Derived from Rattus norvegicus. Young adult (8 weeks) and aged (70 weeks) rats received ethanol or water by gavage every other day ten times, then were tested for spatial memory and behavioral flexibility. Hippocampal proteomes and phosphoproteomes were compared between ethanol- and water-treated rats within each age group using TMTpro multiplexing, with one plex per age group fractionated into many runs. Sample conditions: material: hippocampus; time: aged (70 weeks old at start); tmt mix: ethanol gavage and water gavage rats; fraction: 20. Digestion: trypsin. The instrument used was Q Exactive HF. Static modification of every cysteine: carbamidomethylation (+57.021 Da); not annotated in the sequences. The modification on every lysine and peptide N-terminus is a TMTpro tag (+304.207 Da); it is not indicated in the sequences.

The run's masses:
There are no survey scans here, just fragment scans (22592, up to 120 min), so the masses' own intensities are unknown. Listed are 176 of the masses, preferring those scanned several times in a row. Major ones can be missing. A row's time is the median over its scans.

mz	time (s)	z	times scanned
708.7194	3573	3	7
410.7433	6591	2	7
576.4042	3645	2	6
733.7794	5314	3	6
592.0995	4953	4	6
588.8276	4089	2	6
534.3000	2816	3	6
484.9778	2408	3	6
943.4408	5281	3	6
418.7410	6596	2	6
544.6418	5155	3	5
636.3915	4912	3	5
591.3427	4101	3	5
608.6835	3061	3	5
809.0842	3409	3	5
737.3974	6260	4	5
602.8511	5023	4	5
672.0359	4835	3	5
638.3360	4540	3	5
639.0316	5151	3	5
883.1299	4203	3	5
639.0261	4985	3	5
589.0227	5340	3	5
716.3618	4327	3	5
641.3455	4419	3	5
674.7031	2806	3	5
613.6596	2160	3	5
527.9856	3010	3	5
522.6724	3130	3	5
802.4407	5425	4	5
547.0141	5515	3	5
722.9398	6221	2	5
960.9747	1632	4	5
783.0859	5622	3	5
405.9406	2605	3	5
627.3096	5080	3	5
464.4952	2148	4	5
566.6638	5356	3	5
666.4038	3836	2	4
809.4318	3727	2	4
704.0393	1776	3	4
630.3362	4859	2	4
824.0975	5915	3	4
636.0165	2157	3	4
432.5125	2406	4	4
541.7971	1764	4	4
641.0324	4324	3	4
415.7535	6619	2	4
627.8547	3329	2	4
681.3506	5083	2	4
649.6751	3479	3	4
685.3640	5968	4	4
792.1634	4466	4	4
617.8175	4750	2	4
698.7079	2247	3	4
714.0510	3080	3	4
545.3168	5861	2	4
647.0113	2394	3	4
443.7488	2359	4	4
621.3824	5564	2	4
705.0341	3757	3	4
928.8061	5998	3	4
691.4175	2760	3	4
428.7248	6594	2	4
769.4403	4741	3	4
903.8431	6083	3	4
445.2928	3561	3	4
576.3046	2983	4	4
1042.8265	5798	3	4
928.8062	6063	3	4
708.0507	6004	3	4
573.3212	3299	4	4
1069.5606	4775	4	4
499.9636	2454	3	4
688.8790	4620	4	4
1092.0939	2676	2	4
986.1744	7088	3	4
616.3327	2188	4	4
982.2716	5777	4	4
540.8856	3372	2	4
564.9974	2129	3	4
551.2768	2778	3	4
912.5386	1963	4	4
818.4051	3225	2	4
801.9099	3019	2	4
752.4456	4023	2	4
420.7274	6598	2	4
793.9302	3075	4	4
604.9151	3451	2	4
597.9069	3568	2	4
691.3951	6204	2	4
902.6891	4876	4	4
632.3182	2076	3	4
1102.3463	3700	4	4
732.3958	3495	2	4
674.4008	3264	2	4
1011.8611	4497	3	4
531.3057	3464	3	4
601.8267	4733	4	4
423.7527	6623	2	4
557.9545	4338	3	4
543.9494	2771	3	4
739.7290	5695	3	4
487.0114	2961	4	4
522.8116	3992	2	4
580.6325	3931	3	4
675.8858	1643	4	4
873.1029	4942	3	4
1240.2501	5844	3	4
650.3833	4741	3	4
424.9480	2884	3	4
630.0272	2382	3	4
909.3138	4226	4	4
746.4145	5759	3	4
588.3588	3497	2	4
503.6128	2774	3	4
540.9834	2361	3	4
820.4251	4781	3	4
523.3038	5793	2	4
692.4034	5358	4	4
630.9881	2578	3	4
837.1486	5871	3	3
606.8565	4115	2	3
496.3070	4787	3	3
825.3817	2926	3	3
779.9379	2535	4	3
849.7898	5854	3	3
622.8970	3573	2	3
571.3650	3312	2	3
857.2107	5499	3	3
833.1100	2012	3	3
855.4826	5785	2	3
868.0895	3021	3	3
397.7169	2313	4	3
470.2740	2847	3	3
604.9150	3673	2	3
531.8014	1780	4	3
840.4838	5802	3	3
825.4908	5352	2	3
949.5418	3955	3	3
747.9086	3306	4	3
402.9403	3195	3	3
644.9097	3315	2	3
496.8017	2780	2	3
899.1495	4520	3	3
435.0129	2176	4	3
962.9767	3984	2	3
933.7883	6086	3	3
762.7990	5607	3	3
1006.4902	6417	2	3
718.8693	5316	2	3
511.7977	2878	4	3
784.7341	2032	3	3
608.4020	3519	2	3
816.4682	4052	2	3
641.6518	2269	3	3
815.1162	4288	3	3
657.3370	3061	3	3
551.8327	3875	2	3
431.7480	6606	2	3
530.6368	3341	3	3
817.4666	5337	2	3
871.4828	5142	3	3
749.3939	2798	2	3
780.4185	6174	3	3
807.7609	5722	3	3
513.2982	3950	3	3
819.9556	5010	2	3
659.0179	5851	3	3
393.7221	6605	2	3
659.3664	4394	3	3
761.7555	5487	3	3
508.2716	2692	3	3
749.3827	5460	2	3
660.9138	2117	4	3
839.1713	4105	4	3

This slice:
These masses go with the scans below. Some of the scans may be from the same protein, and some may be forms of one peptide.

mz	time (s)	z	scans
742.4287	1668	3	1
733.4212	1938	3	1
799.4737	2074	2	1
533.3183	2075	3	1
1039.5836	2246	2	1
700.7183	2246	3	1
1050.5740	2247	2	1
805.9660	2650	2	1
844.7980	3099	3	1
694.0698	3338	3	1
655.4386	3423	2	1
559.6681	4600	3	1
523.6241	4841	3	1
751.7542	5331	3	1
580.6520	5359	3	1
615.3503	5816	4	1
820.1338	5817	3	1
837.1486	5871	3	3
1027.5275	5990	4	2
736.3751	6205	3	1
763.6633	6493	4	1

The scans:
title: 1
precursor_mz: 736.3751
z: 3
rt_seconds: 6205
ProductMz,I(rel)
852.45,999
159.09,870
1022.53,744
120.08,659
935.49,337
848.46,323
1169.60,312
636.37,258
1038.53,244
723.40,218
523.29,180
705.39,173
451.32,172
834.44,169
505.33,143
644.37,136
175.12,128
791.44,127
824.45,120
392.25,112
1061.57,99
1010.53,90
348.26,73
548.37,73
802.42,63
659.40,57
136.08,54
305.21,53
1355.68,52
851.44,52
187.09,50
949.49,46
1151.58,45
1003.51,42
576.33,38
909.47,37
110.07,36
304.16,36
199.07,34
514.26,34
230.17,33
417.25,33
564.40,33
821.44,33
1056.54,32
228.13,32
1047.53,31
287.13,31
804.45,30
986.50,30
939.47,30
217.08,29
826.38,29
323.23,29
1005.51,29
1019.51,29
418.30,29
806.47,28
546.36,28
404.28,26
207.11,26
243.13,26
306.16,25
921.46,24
Annotation:
175.12  y1 +R
304.16  y2 +E
417.25  y3 +L
644.37  y5 +LN
791.44  y6 +F
848.46  y7 +G
935.49  y8 +S
1022.53  y9 +S
1169.60  y10 +F
1355.68  y11 +W
392.25  b1 +S
523.29  b2 +M
636.37  b3 +L
723.40  b4 +S
852.45  b5 +E
1038.53  b6 +W
287.13  y2-17
514.26  y4-17
1005.51  y9-17
1151.58  y10-18
705.39  b4-18
834.44  b5-18
824.45  a5
1010.53  a6
199.07  int(SE-18)
217.08  int(SE)
228.13  int(LN)
243.13  int(LE)
120.08  imm. F
159.09  imm. W
305.21  intact tag
First choice: SMLSEWFSSGFLNLER
P(correct): 0.99
Source protein: Malonyl-CoA decarboxylase, mitochondrial (Mlycd, Q920F5)

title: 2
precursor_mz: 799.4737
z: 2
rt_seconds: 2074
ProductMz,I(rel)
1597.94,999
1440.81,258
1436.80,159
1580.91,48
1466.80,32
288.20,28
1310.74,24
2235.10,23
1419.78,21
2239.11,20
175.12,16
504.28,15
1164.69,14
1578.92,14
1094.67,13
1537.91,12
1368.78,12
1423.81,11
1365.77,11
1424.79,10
Annotation:
175.12  y1 +R
288.20  y2 +L
504.28  y4 +SE
1164.69  y7 +KVE
1094.67  b4
1310.74  b6 +SE
1597.94  prec
First choice: EKVESELR
P(correct): 0.85
Source protein: 14-3-3 protein theta (Ywhaq, P68255)

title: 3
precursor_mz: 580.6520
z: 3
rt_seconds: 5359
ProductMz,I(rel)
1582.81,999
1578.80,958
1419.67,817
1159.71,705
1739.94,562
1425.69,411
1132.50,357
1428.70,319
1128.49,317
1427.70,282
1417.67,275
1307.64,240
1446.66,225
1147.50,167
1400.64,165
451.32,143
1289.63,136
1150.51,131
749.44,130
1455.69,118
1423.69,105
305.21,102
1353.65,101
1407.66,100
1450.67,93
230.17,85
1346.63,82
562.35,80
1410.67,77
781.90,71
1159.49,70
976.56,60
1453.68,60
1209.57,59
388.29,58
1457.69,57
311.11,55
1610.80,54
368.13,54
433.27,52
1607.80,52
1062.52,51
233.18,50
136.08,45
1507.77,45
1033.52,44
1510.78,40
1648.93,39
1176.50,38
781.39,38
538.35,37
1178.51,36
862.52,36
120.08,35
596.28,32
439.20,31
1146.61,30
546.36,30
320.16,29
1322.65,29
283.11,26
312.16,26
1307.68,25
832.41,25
Annotation: none made
First choice: no reliable match

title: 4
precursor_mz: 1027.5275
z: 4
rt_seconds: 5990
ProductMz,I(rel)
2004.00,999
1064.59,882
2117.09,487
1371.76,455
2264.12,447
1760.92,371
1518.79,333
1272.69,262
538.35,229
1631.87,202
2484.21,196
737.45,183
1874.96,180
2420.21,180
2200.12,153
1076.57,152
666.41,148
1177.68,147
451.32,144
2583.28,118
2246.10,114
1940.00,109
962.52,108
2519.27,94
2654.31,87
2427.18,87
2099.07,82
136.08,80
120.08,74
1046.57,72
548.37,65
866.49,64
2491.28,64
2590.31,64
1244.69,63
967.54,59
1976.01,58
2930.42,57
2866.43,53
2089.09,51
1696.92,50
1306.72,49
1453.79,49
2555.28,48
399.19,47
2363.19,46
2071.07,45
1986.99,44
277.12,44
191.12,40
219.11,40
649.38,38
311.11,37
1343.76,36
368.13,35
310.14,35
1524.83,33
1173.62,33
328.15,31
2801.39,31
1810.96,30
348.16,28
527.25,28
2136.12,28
Annotation:
451.32  y1 +K
538.35  y2 +S
666.41  y3 +Q
737.45  y4 +A
866.49  y5 +E
967.54  y6 +T
1064.59  y7 +P
1177.68  y8 +L
1306.72  y9 +E
1453.79  y10 +F
1524.83  y11 +A
962.52  b6
1076.57  b7 +N
1173.62  b8 +P
1272.69  b9 +V
1371.76  b10 +V
1518.79  b11 +M[+15.9949]
1631.87  b12 +L
1760.92  b13 +E
1874.96  b14 +N
2004.00  b15 +E
2117.09  b16 +L
2264.12  b17 +M[+15.9949]
2427.18  b18 +Y
2484.21  b19 +G
2583.28  b20 +V
2654.31  b21 +A
2801.39  b22 +F
2930.42  b23 +E
649.38  y3-17
1046.57  y7-18
1696.92  b13-64
1810.96  b14-64
1940.00  b15-64
1986.99  b15-17
2099.07  b16-18
2200.12  b17-64
2246.10  b17-18
2363.19  b18-64
2420.21  b19-64
2519.27  b20-64
2590.31  b21-64
2866.43  b23-64
548.37  a3
1244.69  a9
1343.76  a10
1976.01  a15
2089.09  a16
2555.28  a20
191.12  int(AF-28)
219.11  int(AF)
277.12  int(FE)
310.14  int(PTE-18)
311.11  int(M[+15.9949]Y)
328.15  int(PTE)
348.16  int(AFE)
368.13  int(M[+15.9949]YG)
399.19  int(PTEA)
527.25  int(PTEAQ)
120.08  imm. F
136.08  imm. Y
First choice: SAIRDDNPVVM[+15.9949]LENELM[+15.9949]YGVAFELPTEAQSK
P(correct): 0.99
Source protein: Pyruvate dehydrogenase E1 component subunit beta, mitochondrial (Pdhb, P49432)

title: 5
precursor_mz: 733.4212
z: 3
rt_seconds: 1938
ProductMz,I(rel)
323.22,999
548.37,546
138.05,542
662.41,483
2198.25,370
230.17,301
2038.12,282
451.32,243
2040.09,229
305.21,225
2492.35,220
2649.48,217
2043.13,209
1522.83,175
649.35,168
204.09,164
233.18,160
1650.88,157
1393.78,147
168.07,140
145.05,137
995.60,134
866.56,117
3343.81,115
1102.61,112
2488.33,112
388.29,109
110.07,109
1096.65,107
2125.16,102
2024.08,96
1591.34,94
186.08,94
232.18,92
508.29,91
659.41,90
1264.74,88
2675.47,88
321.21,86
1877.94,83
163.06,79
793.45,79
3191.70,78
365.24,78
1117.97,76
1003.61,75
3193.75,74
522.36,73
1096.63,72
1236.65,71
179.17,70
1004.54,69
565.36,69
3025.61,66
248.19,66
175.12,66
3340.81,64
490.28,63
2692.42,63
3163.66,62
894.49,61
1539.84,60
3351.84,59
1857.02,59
Annotation:
451.32  y1 +K
548.37  y2 +P
1102.61  y7
866.56  b2 +KE
995.60  b3 +E
1096.65  b4 +T
1264.74  b6 +PA
1393.78  b7 +E
1522.83  b8 +E
1650.88  b9 +Q
659.41  y3-17
2198.25  prec
305.21  intact tag
First choice: KEETPAEEQPK
P(correct): 0.99
Source protein: Synergin gamma (Synrg, Q9JKC9)

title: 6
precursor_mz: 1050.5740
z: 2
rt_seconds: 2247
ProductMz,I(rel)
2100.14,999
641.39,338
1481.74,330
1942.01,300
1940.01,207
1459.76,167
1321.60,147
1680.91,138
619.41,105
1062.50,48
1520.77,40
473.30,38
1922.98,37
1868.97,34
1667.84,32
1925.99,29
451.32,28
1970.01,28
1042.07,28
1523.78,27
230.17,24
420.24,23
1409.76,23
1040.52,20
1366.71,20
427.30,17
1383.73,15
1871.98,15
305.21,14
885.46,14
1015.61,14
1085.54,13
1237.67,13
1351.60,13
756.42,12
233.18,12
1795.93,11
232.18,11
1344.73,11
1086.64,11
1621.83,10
Annotation:
451.32  y1 +K
619.41  y3 +PA
756.42  y4 +D[+21.9819]
885.46  y5 +E
1085.54  y7 +AE
1680.91  y9 +YK
420.24  b1 +D
1015.61  b3 +YK
1086.64  b4 +A
1344.73  b6 +EE
1481.74  b7 +D[+21.9819]
2100.14  prec
305.21  intact tag
First choice: DYKAEEDPAK and a sodium ion in place of a proton (+21.982 Da), position not fixed by the fragments
P(correct): 0.90
Source protein: Phosphatidylinositol transfer protein alpha isoform (Pitpna, P16446)

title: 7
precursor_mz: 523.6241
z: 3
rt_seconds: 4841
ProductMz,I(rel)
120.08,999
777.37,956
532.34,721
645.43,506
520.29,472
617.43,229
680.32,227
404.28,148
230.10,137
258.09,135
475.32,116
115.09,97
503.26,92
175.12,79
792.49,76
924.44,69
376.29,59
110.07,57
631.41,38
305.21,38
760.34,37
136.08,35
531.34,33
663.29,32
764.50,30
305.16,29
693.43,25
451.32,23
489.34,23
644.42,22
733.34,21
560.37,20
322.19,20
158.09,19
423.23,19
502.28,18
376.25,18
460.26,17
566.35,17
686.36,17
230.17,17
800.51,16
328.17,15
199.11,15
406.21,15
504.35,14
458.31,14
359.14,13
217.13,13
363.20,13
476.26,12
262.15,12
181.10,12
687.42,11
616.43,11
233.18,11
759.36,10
Annotation:
175.12  y1 +R
322.19  y2 +F
423.23  y3 +T
520.29  y4 +P
680.32  y5 +C
777.37  y6 +P
924.44  y7 +F
404.28  b1 +V
475.32  b2 +A
532.34  b3 +G
645.43  b4 +I
792.49  b5 +F
158.09  y1-17
305.16  y2-17
406.21  y3-17
502.28  y4-18
503.26  y4-17
663.29  y5-17
759.36  y6-18
760.34  y6-17
376.29  a1
504.35  a3
617.43  a4
764.50  a5
181.10  int(PT-18)
199.11  int(PT)
230.10  int(PC-28)
258.09  int(PC)
359.14  int(CPT)
120.08  imm. F
305.21  intact tag
First choice: VAGIFPCPTFR
P(correct): 0.99
Source protein: CLPTM1 regulator of GABA type A receptor forward trafficking (Clptm1, A0ABK0M049)

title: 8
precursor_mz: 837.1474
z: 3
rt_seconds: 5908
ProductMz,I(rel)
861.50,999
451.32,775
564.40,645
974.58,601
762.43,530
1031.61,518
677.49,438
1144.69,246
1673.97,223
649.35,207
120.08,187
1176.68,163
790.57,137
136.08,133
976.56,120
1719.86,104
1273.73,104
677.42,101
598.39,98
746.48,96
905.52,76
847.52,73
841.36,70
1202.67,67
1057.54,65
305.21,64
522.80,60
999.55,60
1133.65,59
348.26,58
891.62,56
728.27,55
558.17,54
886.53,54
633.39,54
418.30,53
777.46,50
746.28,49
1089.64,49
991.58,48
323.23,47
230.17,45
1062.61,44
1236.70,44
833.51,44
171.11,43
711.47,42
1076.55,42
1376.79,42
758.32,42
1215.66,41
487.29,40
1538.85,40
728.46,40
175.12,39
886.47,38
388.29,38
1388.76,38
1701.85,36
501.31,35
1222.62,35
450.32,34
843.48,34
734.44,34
Annotation:
451.32  y1 +K
564.40  y2 +L
677.49  y3 +L
790.57  y4 +L
891.62  y5 +T
1236.70  y8 +DDD
649.35  b3 +TNE
762.43  b4 +L
861.50  b5 +V
974.58  b6 +L
1031.61  b7 +G
1144.69  b8 +L
1273.73  b9 +E
1388.76  b10 +D
1719.86  b13 +DDT
843.48  b5-18
1701.85  b13-18
734.44  a4
833.51  a5
171.11  int(LG)
305.21  intact tag
First choice: TNELVLGLEDDDTLLLK
P(correct): 0.99
Source protein: Similar to chromosome 2 open reading frame 76 (C13h2orf76, A0ABK0LPJ9)
Probably mixed in: QVTITGSAASISLAQYLINVR, 3+, precursor 837.15. Ions: y1 175.12, y4 501.31, b3 633.39, b4 746.48, y6 777.46, b5 847.52, y7 905.52, y8 976.56, b7 991.58, b8 1062.61, y9 1089.64, b9 1133.65, y10 1176.68, y12 1376.79

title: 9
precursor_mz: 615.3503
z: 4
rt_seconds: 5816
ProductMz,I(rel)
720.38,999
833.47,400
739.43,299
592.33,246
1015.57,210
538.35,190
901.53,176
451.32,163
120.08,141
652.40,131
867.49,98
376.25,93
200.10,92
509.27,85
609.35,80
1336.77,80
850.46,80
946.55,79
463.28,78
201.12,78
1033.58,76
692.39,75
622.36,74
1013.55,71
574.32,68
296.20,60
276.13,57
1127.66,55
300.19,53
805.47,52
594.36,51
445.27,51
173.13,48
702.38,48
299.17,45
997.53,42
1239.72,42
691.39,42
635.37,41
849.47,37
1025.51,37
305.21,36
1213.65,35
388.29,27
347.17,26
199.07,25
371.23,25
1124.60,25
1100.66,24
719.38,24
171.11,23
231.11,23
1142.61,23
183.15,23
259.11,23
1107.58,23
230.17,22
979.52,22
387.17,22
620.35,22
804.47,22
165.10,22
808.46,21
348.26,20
Annotation:
451.32  y1 +K
538.35  y2 +S
652.40  y3 +N
739.43  y4 +S
867.49  y5 +Q
1142.61  y7 +QF
1213.65  y8 +A
376.25  b1 +A
463.28  b2 +S
592.33  b3 +E
720.38  b4 +Q
833.47  b5 +I
946.55  b6 +L
1033.58  b7 +S
635.37  y3-17
849.47  y5-18
850.46  y5-17
997.53  y6-17
1124.60  y7-18
445.27  b2-18
574.32  b3-18
702.38  b4-18
1015.57  b7-18
348.26  a1
692.39  a4
805.47  a5
171.11  int(VA)
173.13  int(LS-28)
200.10  int(AQ)
201.12  int(LS)
276.13  int(QF)
299.17  int(VAQ)
300.19  int(SLV)
347.17  int(AQF)
371.23  int(SLVA)
120.08  imm. F
305.21  intact tag
First choice: ASEQILSLVAQFQSNSK
P(correct): 0.99
Source protein: Malonyl-CoA decarboxylase, mitochondrial (Mlycd, Q920F5)

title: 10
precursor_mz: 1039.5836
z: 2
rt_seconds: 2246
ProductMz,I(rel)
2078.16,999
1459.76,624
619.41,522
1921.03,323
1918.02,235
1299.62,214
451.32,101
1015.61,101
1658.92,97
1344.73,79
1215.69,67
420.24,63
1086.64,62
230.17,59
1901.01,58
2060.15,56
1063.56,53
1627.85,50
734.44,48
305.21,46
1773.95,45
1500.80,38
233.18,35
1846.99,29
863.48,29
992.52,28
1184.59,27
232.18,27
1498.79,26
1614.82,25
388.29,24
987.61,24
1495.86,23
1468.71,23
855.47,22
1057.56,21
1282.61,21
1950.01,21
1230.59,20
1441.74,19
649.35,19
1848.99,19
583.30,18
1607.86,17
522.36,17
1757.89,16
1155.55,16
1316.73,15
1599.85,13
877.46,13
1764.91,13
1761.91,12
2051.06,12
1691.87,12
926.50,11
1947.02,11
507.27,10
Compared with scan 6, the neutral mass is about 21.98 Da lighter. Recurring here: scan 6's b1, b3, b4, b6, y1 and y3. Moved by the same mass: scan 6's b7 to 1459.76, y4 to 734.44, y5 to 863.48, y7 to 1063.56, y9 to 1658.92.
Annotation:
451.32  y1 +K
522.36  y2 +A
619.41  y3 +P
734.44  y4 +D
863.48  y5 +E
992.52  y6 +E
1063.56  y7 +A
1495.86  y8 +K
1658.92  y9 +Y
420.24  b1 +D
583.30  b2 +Y
1015.61  b3 +K
1086.64  b4 +A
1215.69  b5 +E
1344.73  b6 +E
1459.76  b7 +D
1627.85  b9 +PA
1441.74  b7-18
987.61  a3
1316.73  a6
1599.85  a9
2078.16  prec
305.21  intact tag
First choice: DYKAEEDPAK
P(correct): 0.99
Source protein: Phosphatidylinositol transfer protein alpha isoform (Pitpna, P16446)

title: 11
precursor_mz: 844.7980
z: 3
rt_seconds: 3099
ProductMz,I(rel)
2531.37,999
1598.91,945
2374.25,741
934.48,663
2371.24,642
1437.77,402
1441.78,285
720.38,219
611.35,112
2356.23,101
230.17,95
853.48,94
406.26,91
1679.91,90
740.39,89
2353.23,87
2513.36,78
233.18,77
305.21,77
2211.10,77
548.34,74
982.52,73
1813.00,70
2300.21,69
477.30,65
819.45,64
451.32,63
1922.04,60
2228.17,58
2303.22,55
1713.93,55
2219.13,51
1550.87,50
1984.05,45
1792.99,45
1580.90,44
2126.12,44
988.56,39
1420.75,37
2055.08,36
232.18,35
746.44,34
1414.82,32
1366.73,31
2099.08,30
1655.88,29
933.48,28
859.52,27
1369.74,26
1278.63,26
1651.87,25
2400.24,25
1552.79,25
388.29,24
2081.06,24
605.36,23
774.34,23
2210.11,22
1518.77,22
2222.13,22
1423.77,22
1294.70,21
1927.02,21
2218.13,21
Annotation:
451.32  y1 +K
611.35  y2 +C
740.39  y3 +E
853.48  y4 +L
982.52  y5 +E
1414.82  y6 +K
1598.91  y8 +PS
1713.93  y9 +D
1813.00  y10 +V
406.26  b1 +T
477.30  b2 +A
548.34  b3 +A
605.36  b4 +G
720.38  b5 +D
819.45  b6 +V
934.48  b7 +D
1550.87  b10 +PSK
1679.91  b11 +E
1792.99  b12 +L
1922.04  b13 +E
1580.90  y8-18
746.44  int(PSKE)
859.52  int(PSKEL)
988.56  int(PSKELE)
305.21  intact tag
First choice: TAAGDVDPSKELECK
P(correct): 0.99
Source protein: RCG46046 (Astn1, A6ID38)

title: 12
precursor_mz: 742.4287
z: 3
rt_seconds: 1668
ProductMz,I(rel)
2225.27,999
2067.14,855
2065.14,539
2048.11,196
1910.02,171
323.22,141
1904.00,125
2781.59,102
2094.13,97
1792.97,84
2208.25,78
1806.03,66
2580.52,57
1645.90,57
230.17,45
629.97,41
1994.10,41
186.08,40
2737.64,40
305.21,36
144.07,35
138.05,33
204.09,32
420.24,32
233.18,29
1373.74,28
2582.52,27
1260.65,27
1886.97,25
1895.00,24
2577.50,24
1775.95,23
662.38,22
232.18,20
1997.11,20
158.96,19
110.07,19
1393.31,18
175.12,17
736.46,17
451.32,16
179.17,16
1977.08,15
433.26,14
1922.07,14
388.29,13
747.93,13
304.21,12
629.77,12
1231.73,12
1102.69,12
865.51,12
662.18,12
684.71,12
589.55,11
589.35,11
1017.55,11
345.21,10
Annotation:
451.32  y1 +K
304.21  y2(2+) +R
736.46  y3 +E
865.51  y4 +E
433.26  y4(2+)
1260.65  y7 +HEE
1373.74  y8 +L
1806.03  y9 +K
420.24  b1 +D
1102.69  b4 +KLH
1231.73  b5 +E
2225.27  prec
110.07  imm. H
305.21  intact tag
First choice: DKLHEEEERK
P(correct): 0.90
Source protein: Junction mediating and regulatory protein, p53 cofactor (Jmy, M0R8J3)

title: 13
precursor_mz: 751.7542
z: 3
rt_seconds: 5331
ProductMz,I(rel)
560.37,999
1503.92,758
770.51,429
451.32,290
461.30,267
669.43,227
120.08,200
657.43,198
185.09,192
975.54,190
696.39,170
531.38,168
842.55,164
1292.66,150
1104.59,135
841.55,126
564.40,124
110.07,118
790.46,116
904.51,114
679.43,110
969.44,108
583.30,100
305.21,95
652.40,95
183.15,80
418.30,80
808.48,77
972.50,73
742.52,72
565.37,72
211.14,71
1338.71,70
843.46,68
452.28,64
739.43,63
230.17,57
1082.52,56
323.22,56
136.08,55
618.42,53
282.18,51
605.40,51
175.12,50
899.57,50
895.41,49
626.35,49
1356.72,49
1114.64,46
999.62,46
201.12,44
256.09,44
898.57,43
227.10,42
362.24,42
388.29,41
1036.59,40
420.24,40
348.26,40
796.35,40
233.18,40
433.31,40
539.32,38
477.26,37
Annotation:
451.32  y1 +K
564.40  y2 +L
679.43  y3 +D
808.48  y4 +E
1036.59  y6 +DL
418.30  b1 +L
531.38  b2 +I
618.42  b3 +S
790.46  b5 +GD
904.51  b6 +N
975.54  b7 +A
1104.59  b8 +E
433.31  y1-18
657.43  b4-18
305.21  intact tag
First choice: LISGDNAEIDLEDLK
P(correct): 0.99
Source protein: Ubiquitin-protein ligase E3B (Ube3b, A6J202)

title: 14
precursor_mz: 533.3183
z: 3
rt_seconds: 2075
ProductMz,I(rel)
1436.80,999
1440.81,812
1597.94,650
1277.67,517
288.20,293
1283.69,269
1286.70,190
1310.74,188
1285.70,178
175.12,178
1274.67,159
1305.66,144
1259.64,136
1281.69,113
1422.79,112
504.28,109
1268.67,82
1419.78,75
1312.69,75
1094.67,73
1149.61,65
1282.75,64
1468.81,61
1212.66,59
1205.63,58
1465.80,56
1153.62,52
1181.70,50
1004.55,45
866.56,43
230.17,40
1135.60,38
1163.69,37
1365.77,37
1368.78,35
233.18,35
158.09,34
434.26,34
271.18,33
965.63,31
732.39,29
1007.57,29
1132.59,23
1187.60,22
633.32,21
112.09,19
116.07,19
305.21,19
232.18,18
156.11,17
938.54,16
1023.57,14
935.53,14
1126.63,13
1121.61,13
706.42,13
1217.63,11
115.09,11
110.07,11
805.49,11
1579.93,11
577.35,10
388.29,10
Same neutral mass as scan 2, at another charge and at about the same time. The peaks in common include that scan's b4, b6, y1, y2 and y4.
Annotation:
175.12  y1 +R
288.20  y2 +L
504.28  y4 +SE
633.32  y5 +E
732.39  y6 +V
434.26  b1 +E
866.56  b2 +K
965.63  b3 +V
1094.67  b4 +E
1181.70  b5 +S
1310.74  b6 +E
158.09  y1-17
271.18  y2-17
1163.69  b5-18
1282.75  a6
1597.94  prec
112.09  imm. R-17
305.21  intact tag
First choice: EKVESELR
P(correct): 0.99
Source protein: 14-3-3 protein theta (Ywhaq, P68255)

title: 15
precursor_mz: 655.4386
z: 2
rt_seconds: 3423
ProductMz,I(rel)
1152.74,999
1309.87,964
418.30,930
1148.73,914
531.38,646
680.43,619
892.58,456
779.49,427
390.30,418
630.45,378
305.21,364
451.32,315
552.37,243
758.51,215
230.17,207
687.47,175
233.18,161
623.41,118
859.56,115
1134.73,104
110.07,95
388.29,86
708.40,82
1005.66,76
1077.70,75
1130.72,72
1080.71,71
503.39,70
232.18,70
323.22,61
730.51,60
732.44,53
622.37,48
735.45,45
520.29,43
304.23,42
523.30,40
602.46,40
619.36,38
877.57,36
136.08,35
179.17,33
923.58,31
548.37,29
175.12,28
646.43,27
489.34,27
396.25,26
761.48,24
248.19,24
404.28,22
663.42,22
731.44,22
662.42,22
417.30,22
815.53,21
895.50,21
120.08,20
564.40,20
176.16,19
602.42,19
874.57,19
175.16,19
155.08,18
Annotation:
451.32  y1 +K
552.37  y2 +T
623.41  y3 +A
680.43  y4 +G
779.49  y5 +V
892.58  y6 +I
418.30  b1 +I
531.38  b2 +I
630.45  b3 +V
687.47  b4 +G
758.51  b5 +A
859.56  b6 +T
662.42  y4-18
761.48  y5-18
874.57  y6-18
390.30  a1
503.39  a2
602.46  a3
730.51  a5
646.43  prec-18(2+)
1309.87  prec
305.21  intact tag
First choice: IIVGATK
P(correct): 0.99
Source protein: Diacylglycerol lipase-alpha (Dagla, Q5YLM1)

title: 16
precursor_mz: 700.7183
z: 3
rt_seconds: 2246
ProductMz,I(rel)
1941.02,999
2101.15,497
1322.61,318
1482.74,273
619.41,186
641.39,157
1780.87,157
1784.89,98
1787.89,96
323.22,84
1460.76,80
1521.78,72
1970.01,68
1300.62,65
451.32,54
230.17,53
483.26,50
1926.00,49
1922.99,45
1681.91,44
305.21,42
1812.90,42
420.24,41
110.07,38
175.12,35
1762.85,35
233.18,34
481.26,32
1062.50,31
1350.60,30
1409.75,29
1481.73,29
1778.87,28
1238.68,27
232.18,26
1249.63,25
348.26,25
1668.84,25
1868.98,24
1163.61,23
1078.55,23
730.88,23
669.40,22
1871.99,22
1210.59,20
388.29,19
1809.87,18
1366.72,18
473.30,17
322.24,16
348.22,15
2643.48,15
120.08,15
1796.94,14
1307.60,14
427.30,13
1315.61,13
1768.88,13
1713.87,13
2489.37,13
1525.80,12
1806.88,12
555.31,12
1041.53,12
Annotation:
451.32  y1 +K
619.41  y3 +PA
420.24  b1 +D
1366.72  b6
1481.73  b7 +D
555.31  a2
305.21  intact tag
First choice: DYKAEEDPAK and a sodium ion in place of a proton (+21.982 Da), position not fixed by the fragments
P(correct): 0.40
Source protein: Phosphatidylinositol transfer protein alpha isoform (Pitpna, P16446), if the peptide is right

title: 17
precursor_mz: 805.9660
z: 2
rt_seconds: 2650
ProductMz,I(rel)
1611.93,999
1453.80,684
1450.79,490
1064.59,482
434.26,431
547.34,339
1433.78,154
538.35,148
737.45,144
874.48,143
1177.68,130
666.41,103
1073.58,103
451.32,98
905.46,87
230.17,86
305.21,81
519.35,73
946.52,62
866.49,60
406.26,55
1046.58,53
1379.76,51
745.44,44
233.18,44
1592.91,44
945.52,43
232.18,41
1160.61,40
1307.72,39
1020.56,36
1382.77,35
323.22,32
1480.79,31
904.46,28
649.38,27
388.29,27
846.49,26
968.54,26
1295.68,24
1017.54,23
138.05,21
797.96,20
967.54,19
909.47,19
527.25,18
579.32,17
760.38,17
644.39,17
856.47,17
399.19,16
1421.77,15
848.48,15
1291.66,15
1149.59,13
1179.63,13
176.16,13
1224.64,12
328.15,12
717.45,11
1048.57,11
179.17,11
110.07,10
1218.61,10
Relative to scan 4, the neutral mass is about 2496.16 Da lighter. Shared peaks include that scan's y1, y2, y3, y4, y5, y6, y7 and y8. Moved by the same mass: that scan's b23 to 434.26 (b1 here).
Annotation:
451.32  y1 +K
538.35  y2 +S
666.41  y3 +Q
737.45  y4 +A
866.49  y5 +E
967.54  y6 +T
1064.59  y7 +P
1177.68  y8 +L
434.26  b1 +E
547.34  b2 +L
644.39  b3 +P
745.44  b4 +T
874.48  b5 +E
945.52  b6 +A
1073.58  b7 +Q
1160.61  b8 +S
649.38  y3-17
848.48  y5-18
1046.58  y7-18
856.47  b5-18
406.26  a1
519.35  a2
717.45  a4
846.49  a5
328.15  int(PTE)
399.19  int(PTEA)
527.25  int(PTEAQ)
305.21  intact tag
First choice: ELPTEAQSK
P(correct): 0.99
Source protein: Pyruvate dehydrogenase E1 component subunit beta, mitochondrial (Pdhb, P49432)

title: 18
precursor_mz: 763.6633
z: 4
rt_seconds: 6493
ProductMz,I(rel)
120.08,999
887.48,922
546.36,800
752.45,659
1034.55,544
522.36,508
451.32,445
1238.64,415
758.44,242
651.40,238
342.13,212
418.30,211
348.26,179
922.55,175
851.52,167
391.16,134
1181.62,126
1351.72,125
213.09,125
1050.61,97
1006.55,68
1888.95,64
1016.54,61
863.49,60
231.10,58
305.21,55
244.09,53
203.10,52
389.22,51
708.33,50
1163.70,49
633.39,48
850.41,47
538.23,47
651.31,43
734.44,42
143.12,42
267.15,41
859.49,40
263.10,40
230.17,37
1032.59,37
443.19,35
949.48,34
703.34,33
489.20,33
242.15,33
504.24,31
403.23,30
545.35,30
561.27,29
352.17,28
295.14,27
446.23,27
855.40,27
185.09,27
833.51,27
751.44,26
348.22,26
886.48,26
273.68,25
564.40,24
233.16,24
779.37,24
Annotation:
451.32  y1 +K
522.36  y2 +A
651.40  y3 +E
752.45  y4 +T
851.52  y5 +V
922.55  y6 +A
1050.61  y7 +Q
1163.70  y8 +L
418.30  b1 +I
546.36  b2 +Q
758.44  b4 +PD
887.48  b5 +E
1034.55  b6 +F
1181.62  b7 +F
1238.64  b8 +G
1351.72  b9 +I
1888.95  b13
633.39  y3-18
734.44  y4-18
833.51  y5-18
1032.59  y7-18
1016.54  b6-18
859.49  a5
1006.55  a6
185.09  int(PD-28)
203.10  int(TE-28)
213.09  int(PD)
231.10  int(TE)
242.15  int(LQ)
244.09  int(DQ)
263.10  int(FD)
267.15  int(FF-28)
295.14  int(FF)
342.13  int(PDE)
352.17  int(FFG)
389.22  int(QFL)
391.16  int(FDQ)
489.20  int(PDEF)
504.24  int(IFDQ)
538.23  int(FDQF)
120.08  imm. F
305.21  intact tag
First choice: IQPDEFFGIFDQFLQAVTEAK
P(correct): 0.99
Source protein: Disheveled-associated activator of morphogenesis 1 (Daam1, A0A8I6GM04)

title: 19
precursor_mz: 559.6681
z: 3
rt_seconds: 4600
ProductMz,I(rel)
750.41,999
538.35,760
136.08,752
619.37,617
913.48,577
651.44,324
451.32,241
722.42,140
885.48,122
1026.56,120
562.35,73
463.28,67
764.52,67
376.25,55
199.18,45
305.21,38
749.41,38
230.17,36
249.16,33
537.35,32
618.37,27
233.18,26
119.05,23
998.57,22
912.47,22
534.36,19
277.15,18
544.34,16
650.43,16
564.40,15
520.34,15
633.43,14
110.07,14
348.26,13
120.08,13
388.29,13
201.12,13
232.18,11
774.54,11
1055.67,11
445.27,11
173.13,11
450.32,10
Annotation:
451.32  y1 +K
538.35  y2 +S
651.44  y3 +I
764.52  y4 +L
376.25  b1 +A
463.28  b2 +S
562.35  b3 +V
619.37  b4 +G
750.41  b5 +M
913.48  b6 +Y
1026.56  b7 +L
520.34  y2-18
633.43  y3-18
445.27  b2-18
544.34  b3-18
348.26  a1
534.36  a3
722.42  a5
885.48  a6
998.57  a7
173.13  int(IS-28)
201.12  int(IS)
249.16  int(YL-28)
277.15  int(YL)
136.08  imm. Y
305.21  intact tag
First choice: ASVGMYLISK
P(correct): 0.99
Source protein: Asparagine synthetase [glutamine-hydrolyzing] (Asns, P49088)

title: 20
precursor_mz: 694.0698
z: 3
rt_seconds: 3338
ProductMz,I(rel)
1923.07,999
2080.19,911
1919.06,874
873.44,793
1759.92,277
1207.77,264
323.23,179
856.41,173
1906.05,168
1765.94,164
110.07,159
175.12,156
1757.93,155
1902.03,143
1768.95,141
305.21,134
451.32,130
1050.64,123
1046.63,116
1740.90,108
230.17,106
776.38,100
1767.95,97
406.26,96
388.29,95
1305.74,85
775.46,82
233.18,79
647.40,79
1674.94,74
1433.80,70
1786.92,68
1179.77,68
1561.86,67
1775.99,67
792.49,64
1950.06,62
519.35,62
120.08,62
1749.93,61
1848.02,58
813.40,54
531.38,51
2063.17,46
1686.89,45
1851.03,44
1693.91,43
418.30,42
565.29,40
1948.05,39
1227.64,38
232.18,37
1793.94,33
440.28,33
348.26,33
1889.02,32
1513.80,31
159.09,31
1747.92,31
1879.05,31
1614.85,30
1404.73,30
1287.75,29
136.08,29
Annotation:
175.12  y1 +R
565.29  y4 +GWF
776.38  y6 +PN
873.44  y7 +P
1305.74  y8 +K
1433.80  y9 +Q
1561.86  y10 +Q
1674.94  y11 +L
406.26  b1 +T
519.35  b2 +L
647.40  b3 +Q
775.46  b4 +Q
1207.77  b5 +K
856.41  y7-17
1179.77  a5
2080.19  prec
120.08  imm. F
159.09  imm. W
305.21  intact tag
First choice: TLQQKPPNGWFR
P(correct): 0.99
Source protein: RAS protein activator like 1 (Rasal1, D3ZHY9)

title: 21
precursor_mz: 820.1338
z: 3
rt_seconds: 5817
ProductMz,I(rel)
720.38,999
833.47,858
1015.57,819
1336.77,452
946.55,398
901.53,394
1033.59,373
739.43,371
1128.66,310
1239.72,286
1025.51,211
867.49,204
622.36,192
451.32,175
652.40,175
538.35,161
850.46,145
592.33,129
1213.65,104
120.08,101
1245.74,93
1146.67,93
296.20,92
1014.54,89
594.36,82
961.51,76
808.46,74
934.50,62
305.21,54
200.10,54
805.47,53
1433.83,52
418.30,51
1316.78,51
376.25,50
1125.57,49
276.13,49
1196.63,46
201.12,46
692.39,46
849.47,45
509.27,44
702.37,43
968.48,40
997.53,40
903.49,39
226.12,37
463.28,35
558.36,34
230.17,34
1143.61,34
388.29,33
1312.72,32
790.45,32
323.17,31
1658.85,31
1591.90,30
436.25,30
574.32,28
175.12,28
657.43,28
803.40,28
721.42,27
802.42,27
Same neutral mass as scan 9, in a different charge state and at about the same time. Shared peaks include that scan's b6, b7, y1, y2, y3, y4, y5 and y8.
Annotation:
451.32  y1 +K
538.35  y2 +S
652.40  y3 +N
739.43  y4 +S
867.49  y5 +Q
1213.65  y8 +AQF
1312.72  y9 +V
376.25  b1 +A
463.28  b2 +S
592.33  b3 +E
720.38  b4 +Q
833.47  b5 +I
946.55  b6 +L
1033.59  b7 +S
1146.67  b8 +L
1245.74  b9 +V
1316.78  b10 +A
1591.90  b12 +QF
849.47  y5-18
850.46  y5-17
997.53  y6-17
1196.63  y8-17
574.32  b3-18
702.37  b4-18
1015.57  b7-18
1128.66  b8-18
692.39  a4
805.47  a5
200.10  int(AQ)
201.12  int(LS)
276.13  int(QF)
120.08  imm. F
305.21  intact tag
First choice: ASEQILSLVAQFQSNSK
P(correct): 0.99
Source protein: Malonyl-CoA decarboxylase, mitochondrial (Mlycd, Q920F5)

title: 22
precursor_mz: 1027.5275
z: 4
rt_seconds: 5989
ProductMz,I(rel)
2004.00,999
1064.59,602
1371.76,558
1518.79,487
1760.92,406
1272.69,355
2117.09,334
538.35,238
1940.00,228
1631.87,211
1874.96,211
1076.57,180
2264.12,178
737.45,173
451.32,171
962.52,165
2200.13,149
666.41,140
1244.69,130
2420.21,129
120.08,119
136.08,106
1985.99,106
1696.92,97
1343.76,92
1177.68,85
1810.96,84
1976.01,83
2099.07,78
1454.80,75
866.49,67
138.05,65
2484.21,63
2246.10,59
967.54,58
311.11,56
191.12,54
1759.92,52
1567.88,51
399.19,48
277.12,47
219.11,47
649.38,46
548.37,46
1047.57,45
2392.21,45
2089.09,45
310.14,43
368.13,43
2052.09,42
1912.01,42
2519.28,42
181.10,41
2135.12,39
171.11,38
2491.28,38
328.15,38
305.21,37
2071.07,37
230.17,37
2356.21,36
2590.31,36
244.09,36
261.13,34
The same precursor as scan 4 and at about the same time. The peaks in common include that scan's y1, y2, y3, y4, y5, y6, y7 and y8.
Annotation:
451.32  y1 +K
538.35  y2 +S
666.41  y3 +Q
737.45  y4 +A
866.49  y5 +E
967.54  y6 +T
1064.59  y7 +P
1177.68  y8 +L
962.52  b6
1076.57  b7 +N
1272.69  b9 +PV
1371.76  b10 +V
1518.79  b11 +M[+15.9949]
1631.87  b12 +L
1760.92  b13 +E
1874.96  b14 +N
2004.00  b15 +E
2117.09  b16 +L
2264.12  b17 +M[+15.9949]
2484.21  b19 +YG
649.38  y3-17
1047.57  y7-17
1454.80  b11-64
1567.88  b12-64
1696.92  b13-64
1810.96  b14-64
1940.00  b15-64
1985.99  b15-18
2099.07  b16-18
2200.13  b17-64
2246.10  b17-18
2420.21  b19-64
2519.28  b20-64
2590.31  b21-64
548.37  a3
1244.69  a9
1343.76  a10
1976.01  a15
2089.09  a16
171.11  int(VA)
191.12  int(AF-28)
219.11  int(AF)
244.09  int(EN)
261.13  int(M[+15.9949]L)
277.12  int(FE)
310.14  int(PTE-18)
311.11  int(M[+15.9949]Y)
328.15  int(PTE)
368.13  int(M[+15.9949]YG)
399.19  int(PTEA)
120.08  imm. F
136.08  imm. Y
305.21  intact tag
First choice: SAIRDDNPVVM[+15.9949]LENELM[+15.9949]YGVAFELPTEAQSK
P(correct): 0.99
Source protein: Pyruvate dehydrogenase E1 component subunit beta, mitochondrial (Pdhb, P49432)

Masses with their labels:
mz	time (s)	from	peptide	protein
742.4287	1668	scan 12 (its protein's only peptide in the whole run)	DKLHEEEERK	Jmy (rests on one peptide)
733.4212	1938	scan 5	KEETPAEEQPK	Synrg
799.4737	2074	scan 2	EKVESELR	Ywhaq
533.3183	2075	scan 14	EKVESELR	Ywhaq
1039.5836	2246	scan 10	DYKAEEDPAK	Pitpna
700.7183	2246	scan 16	DYKAEEDPAK, carrying a sodium ion in place of a proton (+21.982 Da) at an undetermined site (only a guess)	Pitpna, if the peptide is right
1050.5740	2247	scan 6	DYKAEEDPAK with a sodium ion in place of a proton (+21.982 Da) (unlocalised)	Pitpna
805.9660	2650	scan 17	ELPTEAQSK	Pdhb
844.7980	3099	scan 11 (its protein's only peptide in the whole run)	TAAGDVDPSKELECK	Astn1 (rests on one peptide)
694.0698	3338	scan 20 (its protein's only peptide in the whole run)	TLQQKPPNGWFR	Rasal1 (rests on one peptide)
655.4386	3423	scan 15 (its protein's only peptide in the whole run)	IIVGATK	Dagla (rests on one peptide)
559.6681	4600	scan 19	ASVGMYLISK	Asns
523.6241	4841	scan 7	VAGIFPCPTFR	Clptm1
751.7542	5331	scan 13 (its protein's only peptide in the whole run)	LISGDNAEIDLEDLK	Ube3b (rests on one peptide)
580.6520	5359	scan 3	unlabelled	-
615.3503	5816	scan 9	ASEQILSLVAQFQSNSK	Mlycd
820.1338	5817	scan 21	ASEQILSLVAQFQSNSK	Mlycd
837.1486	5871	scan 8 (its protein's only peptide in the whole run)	TNELVLGLEDDDTLLLK	C13h2orf76 (rests on one peptide)
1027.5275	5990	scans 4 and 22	SAIRDDNPVVM[+15.9949]LENELM[+15.9949]YGVAFELPTEAQSK	Pdhb
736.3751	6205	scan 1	SMLSEWFSSGFLNLER	Mlycd
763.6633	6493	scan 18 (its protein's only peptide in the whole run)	IQPDEFFGIFDQFLQAVTEAK	Daam1 (rests on one peptide)

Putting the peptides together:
- Scans 1, 9 and 21: 2 peptides of Malonyl-CoA decarboxylase, mitochondrial (Mlycd, Q920F5). These scans cover residues 183-198 and 475-491 of its 492 residues.
- Scans 4, 17 and 22: 2 peptides of Pyruvate dehydrogenase E1 component subunit beta, mitochondrial (Pdhb, P49432). These scans cover residues 189-219 of its 359 residues.